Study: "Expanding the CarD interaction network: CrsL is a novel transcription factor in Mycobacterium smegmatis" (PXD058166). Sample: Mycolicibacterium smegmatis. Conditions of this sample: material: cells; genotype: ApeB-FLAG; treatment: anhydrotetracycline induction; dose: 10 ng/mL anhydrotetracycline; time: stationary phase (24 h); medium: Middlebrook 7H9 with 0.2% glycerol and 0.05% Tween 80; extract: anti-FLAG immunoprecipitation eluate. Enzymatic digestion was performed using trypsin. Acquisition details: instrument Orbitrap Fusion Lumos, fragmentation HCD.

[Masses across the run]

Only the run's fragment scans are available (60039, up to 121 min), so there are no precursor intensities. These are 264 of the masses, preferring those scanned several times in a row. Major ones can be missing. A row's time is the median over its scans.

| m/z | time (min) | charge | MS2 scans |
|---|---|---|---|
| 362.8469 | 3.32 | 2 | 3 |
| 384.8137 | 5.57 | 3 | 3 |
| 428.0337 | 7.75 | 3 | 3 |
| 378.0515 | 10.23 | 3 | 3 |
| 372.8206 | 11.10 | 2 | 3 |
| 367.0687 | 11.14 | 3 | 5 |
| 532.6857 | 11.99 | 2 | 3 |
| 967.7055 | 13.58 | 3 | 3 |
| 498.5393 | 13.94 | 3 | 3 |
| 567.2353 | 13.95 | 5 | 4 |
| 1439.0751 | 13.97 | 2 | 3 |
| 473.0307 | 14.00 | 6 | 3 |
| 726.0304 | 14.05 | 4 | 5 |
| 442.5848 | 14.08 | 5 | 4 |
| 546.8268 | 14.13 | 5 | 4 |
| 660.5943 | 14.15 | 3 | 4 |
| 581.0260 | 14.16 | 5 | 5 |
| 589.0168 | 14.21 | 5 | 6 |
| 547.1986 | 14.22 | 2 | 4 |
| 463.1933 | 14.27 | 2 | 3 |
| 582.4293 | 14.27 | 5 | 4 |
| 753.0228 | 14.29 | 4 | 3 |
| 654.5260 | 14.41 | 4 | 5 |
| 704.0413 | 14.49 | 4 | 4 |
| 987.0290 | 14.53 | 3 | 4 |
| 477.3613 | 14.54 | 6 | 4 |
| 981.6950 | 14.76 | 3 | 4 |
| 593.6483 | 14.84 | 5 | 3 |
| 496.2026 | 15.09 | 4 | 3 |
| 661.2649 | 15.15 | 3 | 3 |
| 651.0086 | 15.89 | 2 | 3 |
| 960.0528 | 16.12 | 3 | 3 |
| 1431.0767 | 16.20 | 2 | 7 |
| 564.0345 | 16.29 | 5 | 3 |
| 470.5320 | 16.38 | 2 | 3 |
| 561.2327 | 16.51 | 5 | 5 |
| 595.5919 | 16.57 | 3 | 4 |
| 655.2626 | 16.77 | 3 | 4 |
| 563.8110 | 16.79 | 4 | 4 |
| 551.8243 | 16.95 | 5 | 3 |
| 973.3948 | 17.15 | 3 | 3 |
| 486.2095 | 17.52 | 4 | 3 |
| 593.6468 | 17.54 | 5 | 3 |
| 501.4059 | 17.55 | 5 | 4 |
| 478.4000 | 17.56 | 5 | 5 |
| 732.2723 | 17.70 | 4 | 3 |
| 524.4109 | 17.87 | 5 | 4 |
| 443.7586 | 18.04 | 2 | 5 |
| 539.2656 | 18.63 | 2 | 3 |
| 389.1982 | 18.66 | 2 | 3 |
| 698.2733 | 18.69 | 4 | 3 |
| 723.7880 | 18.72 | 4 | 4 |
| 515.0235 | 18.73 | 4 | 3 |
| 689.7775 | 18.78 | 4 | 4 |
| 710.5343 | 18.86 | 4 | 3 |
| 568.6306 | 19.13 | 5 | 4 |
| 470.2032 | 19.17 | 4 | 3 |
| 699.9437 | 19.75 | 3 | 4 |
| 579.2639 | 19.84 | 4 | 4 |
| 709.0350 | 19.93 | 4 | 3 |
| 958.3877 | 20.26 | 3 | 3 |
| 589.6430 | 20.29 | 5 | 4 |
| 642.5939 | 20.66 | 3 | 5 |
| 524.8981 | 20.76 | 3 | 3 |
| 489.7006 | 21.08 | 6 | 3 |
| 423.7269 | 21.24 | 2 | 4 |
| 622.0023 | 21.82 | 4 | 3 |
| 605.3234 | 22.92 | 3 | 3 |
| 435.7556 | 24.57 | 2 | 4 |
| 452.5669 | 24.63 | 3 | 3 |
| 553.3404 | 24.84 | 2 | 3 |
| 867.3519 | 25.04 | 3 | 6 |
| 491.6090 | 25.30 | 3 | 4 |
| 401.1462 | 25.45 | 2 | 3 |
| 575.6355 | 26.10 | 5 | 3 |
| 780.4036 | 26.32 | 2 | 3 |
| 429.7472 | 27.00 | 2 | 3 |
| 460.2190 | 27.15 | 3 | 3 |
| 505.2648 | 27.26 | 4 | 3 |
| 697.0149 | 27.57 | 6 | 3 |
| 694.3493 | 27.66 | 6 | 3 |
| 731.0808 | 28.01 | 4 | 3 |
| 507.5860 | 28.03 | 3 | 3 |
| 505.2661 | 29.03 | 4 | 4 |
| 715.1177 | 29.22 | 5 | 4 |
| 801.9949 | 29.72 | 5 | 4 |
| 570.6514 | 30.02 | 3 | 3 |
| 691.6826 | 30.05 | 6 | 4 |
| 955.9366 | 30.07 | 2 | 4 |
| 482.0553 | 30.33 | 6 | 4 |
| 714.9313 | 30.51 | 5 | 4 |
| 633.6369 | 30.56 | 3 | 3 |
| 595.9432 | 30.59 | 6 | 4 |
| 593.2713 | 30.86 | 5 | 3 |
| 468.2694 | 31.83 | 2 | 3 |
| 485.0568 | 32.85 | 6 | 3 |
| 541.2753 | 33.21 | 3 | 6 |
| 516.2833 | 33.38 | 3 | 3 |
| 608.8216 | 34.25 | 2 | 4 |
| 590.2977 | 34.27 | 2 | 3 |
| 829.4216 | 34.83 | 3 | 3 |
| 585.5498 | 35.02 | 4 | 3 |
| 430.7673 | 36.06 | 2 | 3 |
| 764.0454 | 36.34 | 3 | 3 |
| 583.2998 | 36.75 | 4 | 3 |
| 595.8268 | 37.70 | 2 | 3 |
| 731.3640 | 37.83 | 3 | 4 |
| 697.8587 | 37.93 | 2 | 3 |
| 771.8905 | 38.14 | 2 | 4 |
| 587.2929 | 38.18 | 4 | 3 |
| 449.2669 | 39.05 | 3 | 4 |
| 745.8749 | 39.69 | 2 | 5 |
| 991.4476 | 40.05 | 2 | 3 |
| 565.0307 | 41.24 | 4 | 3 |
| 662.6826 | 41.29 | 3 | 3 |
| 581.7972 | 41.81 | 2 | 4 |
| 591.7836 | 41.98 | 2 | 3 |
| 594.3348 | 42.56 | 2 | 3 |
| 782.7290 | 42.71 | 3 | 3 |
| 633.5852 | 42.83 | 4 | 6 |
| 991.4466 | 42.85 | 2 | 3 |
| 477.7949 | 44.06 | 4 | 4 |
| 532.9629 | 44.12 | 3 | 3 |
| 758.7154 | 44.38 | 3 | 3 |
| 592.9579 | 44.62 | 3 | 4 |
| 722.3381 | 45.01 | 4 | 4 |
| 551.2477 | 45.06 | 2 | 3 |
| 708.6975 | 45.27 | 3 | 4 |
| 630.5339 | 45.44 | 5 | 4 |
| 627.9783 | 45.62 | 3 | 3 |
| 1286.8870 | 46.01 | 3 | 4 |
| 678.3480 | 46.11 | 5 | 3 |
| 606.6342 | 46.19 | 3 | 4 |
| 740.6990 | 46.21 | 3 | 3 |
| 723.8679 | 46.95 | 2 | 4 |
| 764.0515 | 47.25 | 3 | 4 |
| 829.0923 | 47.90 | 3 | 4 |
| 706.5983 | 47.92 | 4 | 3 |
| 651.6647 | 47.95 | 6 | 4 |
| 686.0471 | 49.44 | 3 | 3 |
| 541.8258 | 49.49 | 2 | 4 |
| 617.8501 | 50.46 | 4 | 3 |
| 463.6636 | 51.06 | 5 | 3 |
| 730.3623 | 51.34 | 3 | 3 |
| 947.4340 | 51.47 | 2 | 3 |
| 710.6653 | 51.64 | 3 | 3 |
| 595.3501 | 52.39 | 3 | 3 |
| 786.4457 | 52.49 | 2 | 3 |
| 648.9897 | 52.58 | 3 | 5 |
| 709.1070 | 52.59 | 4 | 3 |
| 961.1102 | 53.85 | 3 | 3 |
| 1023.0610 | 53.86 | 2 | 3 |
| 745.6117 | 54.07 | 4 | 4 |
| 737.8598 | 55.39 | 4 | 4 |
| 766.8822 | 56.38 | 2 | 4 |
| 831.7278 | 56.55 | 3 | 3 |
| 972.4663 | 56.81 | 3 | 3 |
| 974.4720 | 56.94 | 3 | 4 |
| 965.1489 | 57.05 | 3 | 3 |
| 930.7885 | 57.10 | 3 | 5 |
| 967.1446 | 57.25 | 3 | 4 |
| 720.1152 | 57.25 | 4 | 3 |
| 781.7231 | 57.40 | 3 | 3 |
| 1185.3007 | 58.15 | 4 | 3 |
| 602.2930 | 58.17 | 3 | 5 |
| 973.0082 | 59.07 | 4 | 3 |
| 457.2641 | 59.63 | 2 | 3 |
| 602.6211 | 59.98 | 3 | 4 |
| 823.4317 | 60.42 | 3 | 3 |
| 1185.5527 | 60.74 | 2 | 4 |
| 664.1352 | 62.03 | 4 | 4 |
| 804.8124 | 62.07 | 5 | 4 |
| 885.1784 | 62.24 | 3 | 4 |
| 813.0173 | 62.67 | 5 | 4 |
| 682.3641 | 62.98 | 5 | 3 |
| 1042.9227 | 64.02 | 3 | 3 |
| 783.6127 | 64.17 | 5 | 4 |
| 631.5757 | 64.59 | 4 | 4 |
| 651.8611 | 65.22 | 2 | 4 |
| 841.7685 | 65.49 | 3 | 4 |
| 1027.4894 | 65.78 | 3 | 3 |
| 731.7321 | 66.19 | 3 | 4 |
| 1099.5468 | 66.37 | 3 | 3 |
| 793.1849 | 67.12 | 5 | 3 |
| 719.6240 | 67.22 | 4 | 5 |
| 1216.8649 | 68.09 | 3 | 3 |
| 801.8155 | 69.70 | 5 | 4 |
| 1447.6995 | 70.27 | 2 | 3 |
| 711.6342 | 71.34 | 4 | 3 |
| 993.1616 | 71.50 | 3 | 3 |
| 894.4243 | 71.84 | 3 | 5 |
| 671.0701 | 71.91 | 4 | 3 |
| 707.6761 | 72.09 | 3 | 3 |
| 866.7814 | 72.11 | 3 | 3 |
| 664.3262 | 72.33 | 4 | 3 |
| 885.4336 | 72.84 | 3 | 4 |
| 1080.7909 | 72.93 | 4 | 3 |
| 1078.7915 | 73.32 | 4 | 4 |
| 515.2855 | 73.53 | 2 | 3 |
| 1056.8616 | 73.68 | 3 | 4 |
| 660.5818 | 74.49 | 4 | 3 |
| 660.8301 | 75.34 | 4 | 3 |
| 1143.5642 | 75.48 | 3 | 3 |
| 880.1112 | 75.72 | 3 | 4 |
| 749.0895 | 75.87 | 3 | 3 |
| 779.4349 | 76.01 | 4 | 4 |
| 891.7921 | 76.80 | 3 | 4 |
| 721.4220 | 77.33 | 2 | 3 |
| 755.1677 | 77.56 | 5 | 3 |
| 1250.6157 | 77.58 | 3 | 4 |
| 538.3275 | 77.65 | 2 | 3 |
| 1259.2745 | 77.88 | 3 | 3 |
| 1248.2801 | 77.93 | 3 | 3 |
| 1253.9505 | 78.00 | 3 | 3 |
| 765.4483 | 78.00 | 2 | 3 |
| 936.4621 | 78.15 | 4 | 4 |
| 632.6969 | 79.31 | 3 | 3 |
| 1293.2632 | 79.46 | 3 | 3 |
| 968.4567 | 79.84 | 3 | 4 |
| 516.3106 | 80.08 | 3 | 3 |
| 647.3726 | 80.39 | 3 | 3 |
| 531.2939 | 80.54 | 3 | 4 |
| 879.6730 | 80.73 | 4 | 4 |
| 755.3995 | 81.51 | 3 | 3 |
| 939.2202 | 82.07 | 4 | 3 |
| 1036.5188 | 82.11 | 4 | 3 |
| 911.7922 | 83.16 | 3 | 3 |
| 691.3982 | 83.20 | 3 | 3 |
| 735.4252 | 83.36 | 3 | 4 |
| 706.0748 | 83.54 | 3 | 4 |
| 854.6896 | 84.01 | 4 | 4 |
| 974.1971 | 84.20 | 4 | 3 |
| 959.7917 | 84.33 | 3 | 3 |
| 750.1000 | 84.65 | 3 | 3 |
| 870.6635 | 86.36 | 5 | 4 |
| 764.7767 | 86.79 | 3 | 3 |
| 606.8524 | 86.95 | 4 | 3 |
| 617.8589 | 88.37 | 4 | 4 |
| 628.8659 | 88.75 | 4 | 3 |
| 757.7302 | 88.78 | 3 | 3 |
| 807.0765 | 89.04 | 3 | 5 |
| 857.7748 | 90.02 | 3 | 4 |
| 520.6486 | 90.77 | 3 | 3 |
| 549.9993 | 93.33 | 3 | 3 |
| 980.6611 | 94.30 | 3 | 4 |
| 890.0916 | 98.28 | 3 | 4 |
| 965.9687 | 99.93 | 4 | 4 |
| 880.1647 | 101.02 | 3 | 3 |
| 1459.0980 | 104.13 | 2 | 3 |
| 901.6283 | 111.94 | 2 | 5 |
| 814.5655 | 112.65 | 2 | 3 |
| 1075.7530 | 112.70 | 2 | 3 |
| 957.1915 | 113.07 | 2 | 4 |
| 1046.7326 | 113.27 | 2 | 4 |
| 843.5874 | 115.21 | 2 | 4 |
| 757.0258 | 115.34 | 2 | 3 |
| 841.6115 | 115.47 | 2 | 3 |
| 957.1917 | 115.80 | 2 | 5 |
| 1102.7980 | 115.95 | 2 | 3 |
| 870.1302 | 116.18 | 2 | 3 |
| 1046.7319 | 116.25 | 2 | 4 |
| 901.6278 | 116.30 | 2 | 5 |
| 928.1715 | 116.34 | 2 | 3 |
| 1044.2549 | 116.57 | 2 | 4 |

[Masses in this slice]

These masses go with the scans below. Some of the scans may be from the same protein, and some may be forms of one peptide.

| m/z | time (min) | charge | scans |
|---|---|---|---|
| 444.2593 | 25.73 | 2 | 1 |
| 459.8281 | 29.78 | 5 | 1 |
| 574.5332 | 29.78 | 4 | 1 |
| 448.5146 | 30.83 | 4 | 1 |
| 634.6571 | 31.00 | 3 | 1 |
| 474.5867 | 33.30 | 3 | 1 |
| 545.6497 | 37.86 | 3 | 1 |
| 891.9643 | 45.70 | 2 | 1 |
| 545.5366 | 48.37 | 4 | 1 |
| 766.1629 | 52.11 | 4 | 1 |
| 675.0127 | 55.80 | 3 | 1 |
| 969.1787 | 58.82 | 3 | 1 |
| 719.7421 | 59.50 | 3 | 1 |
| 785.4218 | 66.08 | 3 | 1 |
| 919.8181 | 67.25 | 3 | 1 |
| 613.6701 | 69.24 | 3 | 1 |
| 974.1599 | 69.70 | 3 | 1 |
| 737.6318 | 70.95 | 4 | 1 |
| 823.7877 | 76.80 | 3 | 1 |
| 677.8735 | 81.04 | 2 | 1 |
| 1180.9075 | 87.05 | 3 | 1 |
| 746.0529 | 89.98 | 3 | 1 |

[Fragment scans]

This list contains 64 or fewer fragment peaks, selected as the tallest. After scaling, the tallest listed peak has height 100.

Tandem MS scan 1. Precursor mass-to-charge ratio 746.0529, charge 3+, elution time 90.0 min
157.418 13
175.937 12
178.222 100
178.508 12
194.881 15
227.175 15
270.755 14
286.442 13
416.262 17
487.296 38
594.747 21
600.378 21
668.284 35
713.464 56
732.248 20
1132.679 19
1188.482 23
Best match: SPDSAC(cam)NPYLTFAVLLAAGLR
Match confidence: good
Protein: Glutamine synthetase (glnA, A0R083)
Assigned peaks:
713.46  y7+
487.30  y5+
1188.48  b11-H2O+
600.38  y6+
732.25  b7+
416.26  y4+

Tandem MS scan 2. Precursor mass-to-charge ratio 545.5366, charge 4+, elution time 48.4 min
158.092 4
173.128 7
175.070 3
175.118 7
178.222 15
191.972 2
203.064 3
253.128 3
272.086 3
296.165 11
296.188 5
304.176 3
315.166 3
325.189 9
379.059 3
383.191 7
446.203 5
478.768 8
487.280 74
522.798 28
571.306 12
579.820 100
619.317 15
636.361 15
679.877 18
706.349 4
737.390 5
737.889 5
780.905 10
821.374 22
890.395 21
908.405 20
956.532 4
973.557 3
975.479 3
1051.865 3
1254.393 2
Best match: FRDSISDSLNAPGIDLFRR
Match confidence: firm
Protein: ATP-dependent RNA helicase DeaD (deaD, A0R2A4)
Assigned peaks:
579.82  y10++
487.28  y8++
522.80  y9++
821.37  b7+
890.40  b8-H2O+
908.41  b8+
679.88  y12++
619.32  b5+
636.36  y11++
571.31  y10-NH3++
780.91  y14++
325.19  y8+++
478.77  y8-NH3++
383.19  internal PGID
175.12  y1+
737.89  y13++ isotope
296.19  y4++
737.39  y13++
956.53  y8-NH3+
706.35  b6+
158.09  y1-NH3+
175.07  internal DS-CO
203.06  internal DS
304.18  b2+
973.56  y8+
315.17  internal SLN

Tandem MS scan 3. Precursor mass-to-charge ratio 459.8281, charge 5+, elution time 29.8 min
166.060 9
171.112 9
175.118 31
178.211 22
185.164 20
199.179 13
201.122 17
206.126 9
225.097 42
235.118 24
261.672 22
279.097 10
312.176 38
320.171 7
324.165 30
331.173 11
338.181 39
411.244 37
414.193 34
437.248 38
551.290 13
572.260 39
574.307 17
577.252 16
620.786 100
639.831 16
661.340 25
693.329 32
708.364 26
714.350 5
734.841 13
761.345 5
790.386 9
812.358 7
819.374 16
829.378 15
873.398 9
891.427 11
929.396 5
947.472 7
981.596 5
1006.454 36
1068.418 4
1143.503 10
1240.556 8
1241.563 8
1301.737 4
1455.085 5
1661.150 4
Best match: ISHVINYDIPHDTESYVHR
Match confidence: firm
Protein: ATP-dependent RNA helicase DeaD (deaD, A0R2A4)
Assigned peaks:
620.79  y10++
225.10  internal SH
572.26  y9++
338.18  b3+
312.18  y2+
437.25  b4+
411.24  y3+
1006.45  y8+
414.19  y10+++
175.12  y1+
324.17  internal SHV
661.34  y5+
235.12  internal PH
201.12  b2+
574.31  y4+
734.84  y12++
891.43  y7+
331.17  y5++
279.10  internal YD
1143.50  y9+
206.13  y3++
873.40  y14++
790.39  y6+
1241.56  y10+ isotope
1240.56  y10+
320.17  b3-H2O+

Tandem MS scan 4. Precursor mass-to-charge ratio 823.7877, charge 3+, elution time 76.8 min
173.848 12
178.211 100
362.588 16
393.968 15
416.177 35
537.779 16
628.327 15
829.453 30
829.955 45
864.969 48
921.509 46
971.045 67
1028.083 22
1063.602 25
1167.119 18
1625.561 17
Best match: DTQALVLAPTRELALQVAEAFGR
Match confidence: tentative
Protein: ATP-dependent RNA helicase DeaD (deaD, A0R2A4), if the peptide is right
Assigned peaks:
971.05  y18++
864.97  y16++
921.51  y17++
829.96  y15++ isotope
416.18  b4+
829.45  y15++
628.33  b6+

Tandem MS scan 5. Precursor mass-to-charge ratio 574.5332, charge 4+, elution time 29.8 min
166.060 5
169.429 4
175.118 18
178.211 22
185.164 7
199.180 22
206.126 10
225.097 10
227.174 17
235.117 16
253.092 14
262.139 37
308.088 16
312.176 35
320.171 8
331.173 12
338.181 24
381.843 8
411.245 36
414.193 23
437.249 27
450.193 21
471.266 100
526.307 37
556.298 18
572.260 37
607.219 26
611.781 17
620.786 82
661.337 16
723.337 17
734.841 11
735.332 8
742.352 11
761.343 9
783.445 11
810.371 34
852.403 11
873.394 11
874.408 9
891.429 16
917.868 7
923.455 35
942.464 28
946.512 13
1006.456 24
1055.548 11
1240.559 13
Same neutral mass as scan 3, in a different charge state and at about the same time. The peaks in common include that scan's y7+, y8+, y9++, y10+, y10++, y10+++, y12++ and y14++.
Best match: ISHVINYDIPHDTESYVHR
Match confidence: firm
Protein: ATP-dependent RNA helicase DeaD (deaD, A0R2A4)
Assigned peaks:
620.79  y10++
572.26  y9++
411.25  y3+
312.18  y2+
942.46  b8+
437.25  b4+
1006.46  y8+
338.18  b3+
414.19  y10+++
175.12  y1+
556.30  y4-H2O+
611.78  y10-H2O++
235.12  internal PH
891.43  y7+
661.34  y5+
253.09  internal HD
1240.56  y10+
331.17  y5++
852.40  b15-H2O++
1055.55  b9+
734.84  y12++
873.39  y14++
206.13  y3++
225.10  internal SH
874.41  y7-NH3+
320.17  b3-H2O+
381.84  y9+++

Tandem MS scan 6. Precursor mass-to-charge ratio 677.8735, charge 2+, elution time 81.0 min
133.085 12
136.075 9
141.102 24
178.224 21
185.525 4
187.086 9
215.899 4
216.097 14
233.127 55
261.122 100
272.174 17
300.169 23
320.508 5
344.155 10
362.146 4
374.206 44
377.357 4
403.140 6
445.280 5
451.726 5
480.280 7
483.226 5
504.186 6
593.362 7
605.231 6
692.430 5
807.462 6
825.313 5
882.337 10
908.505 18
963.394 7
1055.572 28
Best match: LWFTDVLGYLK
Match confidence: firm
Protein: Glutamine synthetase (glnA, A0R083)
Assigned peaks:
1055.57  y9+
300.17  b2+
908.51  y8+
272.17  a2+
136.08  imm(Y)
593.36  y5+
480.28  y4+
807.46  y7+
692.43  y6+

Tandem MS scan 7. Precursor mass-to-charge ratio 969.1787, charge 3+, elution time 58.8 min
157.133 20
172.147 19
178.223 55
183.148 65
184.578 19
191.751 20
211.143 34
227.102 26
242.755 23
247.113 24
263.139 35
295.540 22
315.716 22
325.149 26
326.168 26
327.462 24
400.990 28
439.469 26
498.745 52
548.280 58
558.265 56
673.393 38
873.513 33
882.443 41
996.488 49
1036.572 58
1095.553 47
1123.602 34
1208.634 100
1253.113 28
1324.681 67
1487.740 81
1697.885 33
Best match: YGSHLPQVNVLPIYGGSSYTVQLSGLR
Match confidence: good
Protein: ATP-dependent RNA helicase DeaD (deaD, A0R2A4)
Assigned peaks:
1208.63  b11+
1487.74  y14+
1324.68  y13+
183.15  internal LP-CO
548.28  b10++
1036.57  y9+
558.27  b5+
498.75  b9++
996.49  b9+
1095.55  b10+
882.44  b8+
673.39  y6+
211.14  internal LP
1123.60  y10+
1697.89  y16+
873.51  y8+

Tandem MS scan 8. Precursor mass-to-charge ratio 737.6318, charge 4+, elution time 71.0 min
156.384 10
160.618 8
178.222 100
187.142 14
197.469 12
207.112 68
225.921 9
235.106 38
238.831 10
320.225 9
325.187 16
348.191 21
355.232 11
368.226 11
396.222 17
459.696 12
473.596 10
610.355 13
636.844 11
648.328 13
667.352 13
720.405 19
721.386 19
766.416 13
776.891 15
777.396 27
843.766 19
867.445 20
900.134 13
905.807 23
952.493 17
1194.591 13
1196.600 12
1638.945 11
Best match: SFIAGILEHANEISAVTNQWVNSYKR
Match confidence: good
Protein: Glutamine synthetase (glnA, A0R083)
Assigned peaks:
207.11  a2+
235.11  b2+
777.40  b15++
348.19  b3+
867.45  y23+++
843.77  y22+++
952.49  y7+
776.89  y13++
766.42  y6+
648.33  y10++
1194.59  y9+
667.35  y5+
355.23  internal IAGI

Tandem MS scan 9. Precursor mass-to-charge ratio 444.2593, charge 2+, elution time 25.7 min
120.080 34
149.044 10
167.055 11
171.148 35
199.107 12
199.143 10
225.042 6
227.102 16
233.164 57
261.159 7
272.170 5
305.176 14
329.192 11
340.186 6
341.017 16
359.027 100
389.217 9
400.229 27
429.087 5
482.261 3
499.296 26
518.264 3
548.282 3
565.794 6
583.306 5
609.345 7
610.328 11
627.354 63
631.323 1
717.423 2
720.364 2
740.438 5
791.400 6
Best match: FIQVAGPR
Match confidence: firm
Protein: ATP-dependent RNA helicase DeaD (deaD, A0R2A4)
Assigned peaks:
627.35  y6+
233.16  a2+
120.08  imm(F)
400.23  y4+
499.30  y5+
329.19  y3+
610.33  y6-NH3+
389.22  b3+
261.16  b2+
740.44  y7+
272.17  y2+
Probably co-isolated: VVPELAHTSTFK (3+), giving b2+ 199.14, y4+ 482.26, y5+ 583.31, y6+ 720.36, y7+ 791.40

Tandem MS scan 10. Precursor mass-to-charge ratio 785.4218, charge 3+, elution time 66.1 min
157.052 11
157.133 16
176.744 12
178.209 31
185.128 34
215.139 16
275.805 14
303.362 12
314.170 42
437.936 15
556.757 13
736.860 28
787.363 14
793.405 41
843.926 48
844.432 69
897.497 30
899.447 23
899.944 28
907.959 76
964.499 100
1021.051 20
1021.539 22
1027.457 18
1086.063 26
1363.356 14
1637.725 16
Best match: LAEILQTLFTGYGDRPALGYR
Match confidence: good
Protein: Carboxylic acid reductase (fadD9, I7GER2)
Assigned peaks:
964.50  y17++
907.96  y16++
844.43  y15++ isotope
843.93  y15++
314.17  b3+
793.41  y14++
185.13  b2+
899.94  y16-NH3++ isotope
736.86  y13++
899.45  y16-NH3++
215.14  internal TL
157.13  a2+

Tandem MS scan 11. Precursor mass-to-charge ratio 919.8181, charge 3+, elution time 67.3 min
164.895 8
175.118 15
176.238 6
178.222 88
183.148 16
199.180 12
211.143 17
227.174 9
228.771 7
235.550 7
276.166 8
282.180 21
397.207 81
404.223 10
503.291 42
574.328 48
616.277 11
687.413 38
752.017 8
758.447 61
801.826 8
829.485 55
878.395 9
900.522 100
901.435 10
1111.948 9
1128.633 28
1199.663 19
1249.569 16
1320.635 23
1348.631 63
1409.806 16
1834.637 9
Best match: LIEDYERESNVPLADIAAALAVQTR
Match confidence: firm
Protein: ATP-dependent RNA helicase DeaD (deaD, A0R2A4)
Assigned peaks:
900.52  y9+
397.21  internal PLAD
1348.63  b11+
758.45  y7+
829.49  y8+
574.33  y5+
503.29  y4+
687.41  y6+
1128.63  y11+
1320.64  a11+
282.18  internal PLA
1199.66  y12+
211.14  internal PL
1409.81  y14+
183.15  internal PL-CO
1249.57  b10+
175.12  y1+
199.18  a2+
616.28  b10-H2O++
404.22  y3+
901.44  b7-H2O+
227.17  b2+
276.17  y2+

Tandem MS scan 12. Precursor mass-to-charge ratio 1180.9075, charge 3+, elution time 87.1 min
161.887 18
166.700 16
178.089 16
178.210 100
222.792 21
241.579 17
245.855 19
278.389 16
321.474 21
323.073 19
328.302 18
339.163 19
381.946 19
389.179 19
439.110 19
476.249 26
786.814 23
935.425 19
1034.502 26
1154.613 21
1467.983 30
Best match: unknown

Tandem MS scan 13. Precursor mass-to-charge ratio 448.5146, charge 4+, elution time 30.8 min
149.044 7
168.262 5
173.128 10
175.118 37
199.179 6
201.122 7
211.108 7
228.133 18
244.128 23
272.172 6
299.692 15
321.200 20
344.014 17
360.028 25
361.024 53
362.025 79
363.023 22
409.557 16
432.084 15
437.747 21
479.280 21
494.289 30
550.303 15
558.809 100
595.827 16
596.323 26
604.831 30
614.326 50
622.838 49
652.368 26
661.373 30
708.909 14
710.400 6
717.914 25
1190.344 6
Best match: ISGVLINLQPDRGPRR
Match confidence: good
Protein: ATP-dependent RNA helicase DeaD (deaD, A0R2A4)
Assigned peaks:
175.12  y1+
604.83  y10++
661.37  y11++
652.37  y11-H2O++
596.32  y10-NH3++
717.91  y12++
244.13  internal SGV
321.20  y5++
595.83  y10-H2O++
708.91  y12-H2O++
173.13  a2+
201.12  b2+

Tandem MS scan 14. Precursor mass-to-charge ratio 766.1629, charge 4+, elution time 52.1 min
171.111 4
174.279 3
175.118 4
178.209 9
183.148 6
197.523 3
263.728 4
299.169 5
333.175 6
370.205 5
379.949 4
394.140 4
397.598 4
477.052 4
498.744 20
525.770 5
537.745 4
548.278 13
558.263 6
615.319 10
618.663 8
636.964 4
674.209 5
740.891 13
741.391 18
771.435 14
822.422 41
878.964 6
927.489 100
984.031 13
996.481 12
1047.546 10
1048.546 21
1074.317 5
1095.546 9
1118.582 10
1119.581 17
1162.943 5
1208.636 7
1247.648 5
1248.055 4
Compared with scan 7, this peptide measures about 156.11 Da heavier. Recurring here: that scan's b5+, b9+, b9++, b10+, b10++ and b11+.
Best match: YGSHLPQVNVLPIYGGSSYTVQLSGLRR
Match confidence: good
Protein: ATP-dependent RNA helicase DeaD (deaD, A0R2A4)
Assigned peaks:
927.49  y17++
822.42  y15++
498.74  b9++
741.39  y14++ isotope
740.89  y14++
548.28  b10++
984.03  y18++
996.48  b9+
1095.55  b10+
618.66  y17+++
1208.64  b11+
558.26  b5+
878.96  y16++
175.12  y1+
171.11  internal GL

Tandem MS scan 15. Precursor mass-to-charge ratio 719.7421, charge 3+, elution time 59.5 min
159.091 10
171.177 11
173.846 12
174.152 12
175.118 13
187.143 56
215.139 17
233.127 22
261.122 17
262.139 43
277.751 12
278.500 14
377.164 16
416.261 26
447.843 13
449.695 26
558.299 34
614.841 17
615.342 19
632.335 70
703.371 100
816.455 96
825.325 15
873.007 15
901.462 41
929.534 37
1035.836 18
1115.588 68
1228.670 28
Best match: TISALKDGTIDILIATDVAAR
Match confidence: good
Protein: ATP-dependent RNA helicase DeaD (deaD, A0R2A4)
Assigned peaks:
703.37  y7+
816.46  y8+
632.34  y6+
1115.59  b11+
187.14  a2+
929.53  y9+
558.30  b11++
1228.67  b12+
416.26  y4+
615.34  b12++ isotope
215.14  b2+
614.84  b12++
175.12  y1+

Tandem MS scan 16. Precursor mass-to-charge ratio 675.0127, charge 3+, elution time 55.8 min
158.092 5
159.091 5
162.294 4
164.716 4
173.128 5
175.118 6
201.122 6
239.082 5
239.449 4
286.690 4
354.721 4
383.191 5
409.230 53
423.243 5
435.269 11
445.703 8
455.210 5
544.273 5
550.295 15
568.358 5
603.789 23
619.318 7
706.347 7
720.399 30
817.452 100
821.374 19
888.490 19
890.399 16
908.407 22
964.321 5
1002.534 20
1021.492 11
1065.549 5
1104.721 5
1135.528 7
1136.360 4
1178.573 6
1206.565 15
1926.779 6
Compared with scan 2, the neutral mass is about 156.10 Da lighter. Recurring here: scan 2's b5+, b6+, b7+, b8+ and y1+. Shifted by that mass, divided by the ion's charge: that scan's y8+ to 817.45 (y7+ here), y8++ to 409.23 (y7++ here).
Best match: FRDSISDSLNAPGIDLFR
Match confidence: firm
Protein: ATP-dependent RNA helicase DeaD (deaD, A0R2A4)
Assigned peaks:
817.45  y7+
409.23  y7++
720.40  y6+
603.79  b11++
908.41  b8+
1002.53  y9+
888.49  y8+
821.37  b7+
890.40  b8-H2O+
550.30  y4+
1206.57  b11+
435.27  y3+
1021.49  b9+
445.70  b8-H2O++
1135.53  b10+
619.32  b5+
706.35  b6+
201.12  internal SI
1178.57  a11+
175.12  y1+
383.19  internal PGID
158.09  y1-NH3+
173.13  internal SI-CO

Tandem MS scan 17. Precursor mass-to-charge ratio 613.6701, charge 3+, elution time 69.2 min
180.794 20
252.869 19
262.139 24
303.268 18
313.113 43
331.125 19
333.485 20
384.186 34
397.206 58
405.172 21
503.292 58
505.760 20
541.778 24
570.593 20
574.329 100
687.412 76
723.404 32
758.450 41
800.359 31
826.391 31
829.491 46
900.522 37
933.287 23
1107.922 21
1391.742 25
Compared with scan 11, this peptide measures about 918.44 Da lighter. Recurring here: scan 11's y4+, y5+, y6+, y7+, y8+ and y9+. Moved by the same mass: that scan's b10+ to 331.13 (b3+ here).
Best match: ESNVPLADIAAALAVQTR
Match confidence: good
Protein: ATP-dependent RNA helicase DeaD (deaD, A0R2A4)
Assigned peaks:
574.33  y5+
687.41  y6+
397.21  internal PLAD
503.29  y4+
829.49  y8+
313.11  b3-H2O+
758.45  y7+
900.52  y9+
826.39  b8+
331.13  b3+

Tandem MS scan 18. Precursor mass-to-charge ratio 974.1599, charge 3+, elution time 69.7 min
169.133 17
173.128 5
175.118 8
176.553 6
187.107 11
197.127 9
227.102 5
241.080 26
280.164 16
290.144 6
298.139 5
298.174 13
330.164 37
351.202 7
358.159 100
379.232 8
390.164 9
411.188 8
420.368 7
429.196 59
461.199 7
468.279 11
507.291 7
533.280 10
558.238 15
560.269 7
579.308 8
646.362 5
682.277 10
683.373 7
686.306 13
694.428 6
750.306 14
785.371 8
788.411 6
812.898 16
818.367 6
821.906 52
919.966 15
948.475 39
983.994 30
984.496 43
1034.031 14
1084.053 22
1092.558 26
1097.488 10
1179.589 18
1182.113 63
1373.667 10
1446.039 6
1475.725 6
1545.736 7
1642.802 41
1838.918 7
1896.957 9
Best match: (ac)-TDVAEPVTVAGPVPATGHSPWYLAWTR
Match confidence: firm
Protein: Binding-protein-dependent transport systems inner membrane component (MSMEI_0626, I7FWQ8)
Assigned peaks:
358.16  b3+
1182.11  y22++
429.20  b4+
821.91  y14++
984.50  y18++ isotope
1642.80  y14+
948.48  y17++
330.16  a3+
983.99  y18++
241.08  b2-H2O+
1092.56  y8+
1084.05  y20++
1179.59  b12+
169.13  internal PV-CO
280.16  internal PVT-H2O
812.90  y14-H2O++
919.97  y16++
558.24  b5+
298.17  internal PVT
468.28  internal PVTVA
1373.67  y11+
533.28  y4+
197.13  internal PV
175.12  y1+
411.19  b4-H2O+
351.20  internal GPVP
1838.92  y16+
227.10  internal EP
298.14  internal AEP
646.36  y5+

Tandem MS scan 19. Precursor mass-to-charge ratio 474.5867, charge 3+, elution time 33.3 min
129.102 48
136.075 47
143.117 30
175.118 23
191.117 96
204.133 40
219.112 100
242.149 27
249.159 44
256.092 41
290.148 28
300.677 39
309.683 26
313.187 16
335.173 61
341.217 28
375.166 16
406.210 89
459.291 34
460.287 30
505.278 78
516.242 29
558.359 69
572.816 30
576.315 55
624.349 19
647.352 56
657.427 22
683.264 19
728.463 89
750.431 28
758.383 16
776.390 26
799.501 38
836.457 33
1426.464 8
Best match: QKEFIEAAVAMGK
Match confidence: firm
Protein: Binding-protein-dependent transport systems inner membrane component (MSMEI_0626, I7FWQ8)
Assigned peaks:
406.21  y4+
505.28  y5+
335.17  y3+
647.35  y7+
576.32  y6+
129.10  y1-H2O+
204.13  y2+
516.24  b4-NH3+
242.15  internal AAV
776.39  y8+
313.19  internal AAVA
Probably co-isolated: FAAVVALQK (2+), giving b2+ 219.11, b3+ 290.15, y4+ 459.29, y5+ 558.36, y6+ 657.43, y7+ 728.46, y8+ 799.50

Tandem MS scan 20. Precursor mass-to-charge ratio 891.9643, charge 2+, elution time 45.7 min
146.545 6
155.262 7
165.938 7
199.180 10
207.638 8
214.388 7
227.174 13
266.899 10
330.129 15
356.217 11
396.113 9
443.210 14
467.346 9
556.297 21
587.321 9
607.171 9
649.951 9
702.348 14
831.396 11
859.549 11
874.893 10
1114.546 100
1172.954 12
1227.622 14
Best match: LIEAELPSVEDVNAQR
Match confidence: good
Protein: ATP-dependent RNA helicase DeaD (deaD, A0R2A4)
Assigned peaks:
1114.55  y10+
556.30  b5+
330.13  internal EAE
443.21  internal IEAE
1227.62  y11+
702.35  y6+
227.17  b2+
356.22  b3+
831.40  y7+
199.18  a2+
587.32  y5+

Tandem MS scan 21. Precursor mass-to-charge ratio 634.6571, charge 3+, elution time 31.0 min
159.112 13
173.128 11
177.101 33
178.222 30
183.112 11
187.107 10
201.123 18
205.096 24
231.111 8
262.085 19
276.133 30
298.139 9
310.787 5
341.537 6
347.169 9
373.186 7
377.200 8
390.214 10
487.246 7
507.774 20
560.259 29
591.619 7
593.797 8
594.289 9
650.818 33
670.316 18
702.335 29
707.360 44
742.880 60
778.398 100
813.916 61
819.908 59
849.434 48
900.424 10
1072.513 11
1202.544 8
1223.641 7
Best match: GFAAAAINGDINQAQRER
Match confidence: good
Protein: ATP-dependent RNA helicase DeaD (deaD, A0R2A4)
Assigned peaks:
778.40  y14++
813.92  y15++
742.88  y13++
849.43  y16++
707.36  y12++
650.82  y11++
177.10  a2+
276.13  b3+
205.10  b2+
507.77  y8++
347.17  b4+
593.80  y10++

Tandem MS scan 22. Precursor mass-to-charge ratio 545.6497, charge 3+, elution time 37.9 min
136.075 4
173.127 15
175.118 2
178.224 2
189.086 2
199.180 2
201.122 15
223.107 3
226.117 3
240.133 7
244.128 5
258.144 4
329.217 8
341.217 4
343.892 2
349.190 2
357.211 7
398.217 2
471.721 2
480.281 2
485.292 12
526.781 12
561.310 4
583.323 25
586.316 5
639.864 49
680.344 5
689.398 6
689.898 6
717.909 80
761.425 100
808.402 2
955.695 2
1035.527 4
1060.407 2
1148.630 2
Against scan 13, the neutral mass is about 156.10 Da lighter. The peaks in common include scan 13's b2+ and y1+. Shifted by that mass, divided by the ion's charge: that scan's y10++ to 526.78 (y9++ here), y11++ to 583.32 (y10++ here), y12++ to 639.86 (y11++ here).
Best match: ISGVLINLQPDRGPR
Match confidence: firm
Protein: ATP-dependent RNA helicase DeaD (deaD, A0R2A4)
Assigned peaks:
761.43  y14++
717.91  y13++
639.86  y11++
583.32  y10++
173.13  a2+
201.12  b2+
526.78  y9++
485.29  y4+
329.22  a4+
240.13  b3-H2O+
357.21  b4+
689.90  y12++ isotope
689.40  y12++
680.34  y6-NH3+
244.13  internal SGV
341.22  internal LIN
1035.53  y9-NH3+
258.14  b3+
226.12  internal QP
175.12  y1+
349.19  y6++
808.40  y7-NH3+

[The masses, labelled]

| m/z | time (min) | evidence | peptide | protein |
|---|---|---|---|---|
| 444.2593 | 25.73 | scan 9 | FIQVAGPR | deaD |
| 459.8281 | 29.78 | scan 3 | ISHVINYDIPHDTESYVHR | deaD |
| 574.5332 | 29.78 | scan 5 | ISHVINYDIPHDTESYVHR | deaD |
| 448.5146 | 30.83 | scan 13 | ISGVLINLQPDRGPRR | deaD |
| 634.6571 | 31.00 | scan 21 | GFAAAAINGDINQAQRER | deaD |
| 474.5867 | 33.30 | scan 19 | QKEFIEAAVAMGK | Binding-protein-dependent transport systems inner membrane component (I7FWQ8) |
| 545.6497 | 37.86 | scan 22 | ISGVLINLQPDRGPR | deaD |
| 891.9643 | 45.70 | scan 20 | LIEAELPSVEDVNAQR | deaD |
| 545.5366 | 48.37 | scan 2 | FRDSISDSLNAPGIDLFRR | deaD |
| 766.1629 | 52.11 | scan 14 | YGSHLPQVNVLPIYGGSSYTVQLSGLRR | deaD |
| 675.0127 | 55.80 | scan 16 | FRDSISDSLNAPGIDLFR | deaD |
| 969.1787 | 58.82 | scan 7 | YGSHLPQVNVLPIYGGSSYTVQLSGLR | deaD |
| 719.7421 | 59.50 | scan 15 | TISALKDGTIDILIATDVAAR | deaD |
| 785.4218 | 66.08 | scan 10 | LAEILQTLFTGYGDRPALGYR | fadD9 |
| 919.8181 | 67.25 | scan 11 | LIEDYERESNVPLADIAAALAVQTR | deaD |
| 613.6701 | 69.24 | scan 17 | ESNVPLADIAAALAVQTR | deaD |
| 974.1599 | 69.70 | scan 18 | (ac)-TDVAEPVTVAGPVPATGHSPWYLAWTR | Binding-protein-dependent transport systems inner membrane component (I7FWQ8) |
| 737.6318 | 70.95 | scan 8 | SFIAGILEHANEISAVTNQWVNSYKR | glnA |
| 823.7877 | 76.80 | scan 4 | DTQALVLAPTRELALQVAEAFGR (uncertain) | deaD, if the peptide is right |
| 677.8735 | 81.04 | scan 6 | LWFTDVLGYLK | glnA |
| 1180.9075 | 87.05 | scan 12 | no label | - |
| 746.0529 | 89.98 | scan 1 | SPDSAC(cam)NPYLTFAVLLAAGLR | glnA |

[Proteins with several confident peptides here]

- Scans 1, 6 and 8: 3 peptides of Glutamine synthetase (glnA, A0R083). These scans cover residues 22-32, 273-298 and 339-359 of its 446 residues.
- Scans 2, 3, 5, 7, 9, 11, 13, 14, 15, 16, 17, 20, 21 and 22: 13 peptides of ATP-dependent RNA helicase DeaD (deaD, A0R2A4). These scans cover residues 112-139, 239-246, 284-322, 329-347, 383-398, 402-445 and 549-564 of its 581 residues. Scan 4 may belong here too.
- Scans 18 and 19: 2 peptides of Binding-protein-dependent transport systems inner membrane component (MSMEI_0626, I7FWQ8). These scans cover residues 2-28 and 221-233 of its 336 residues.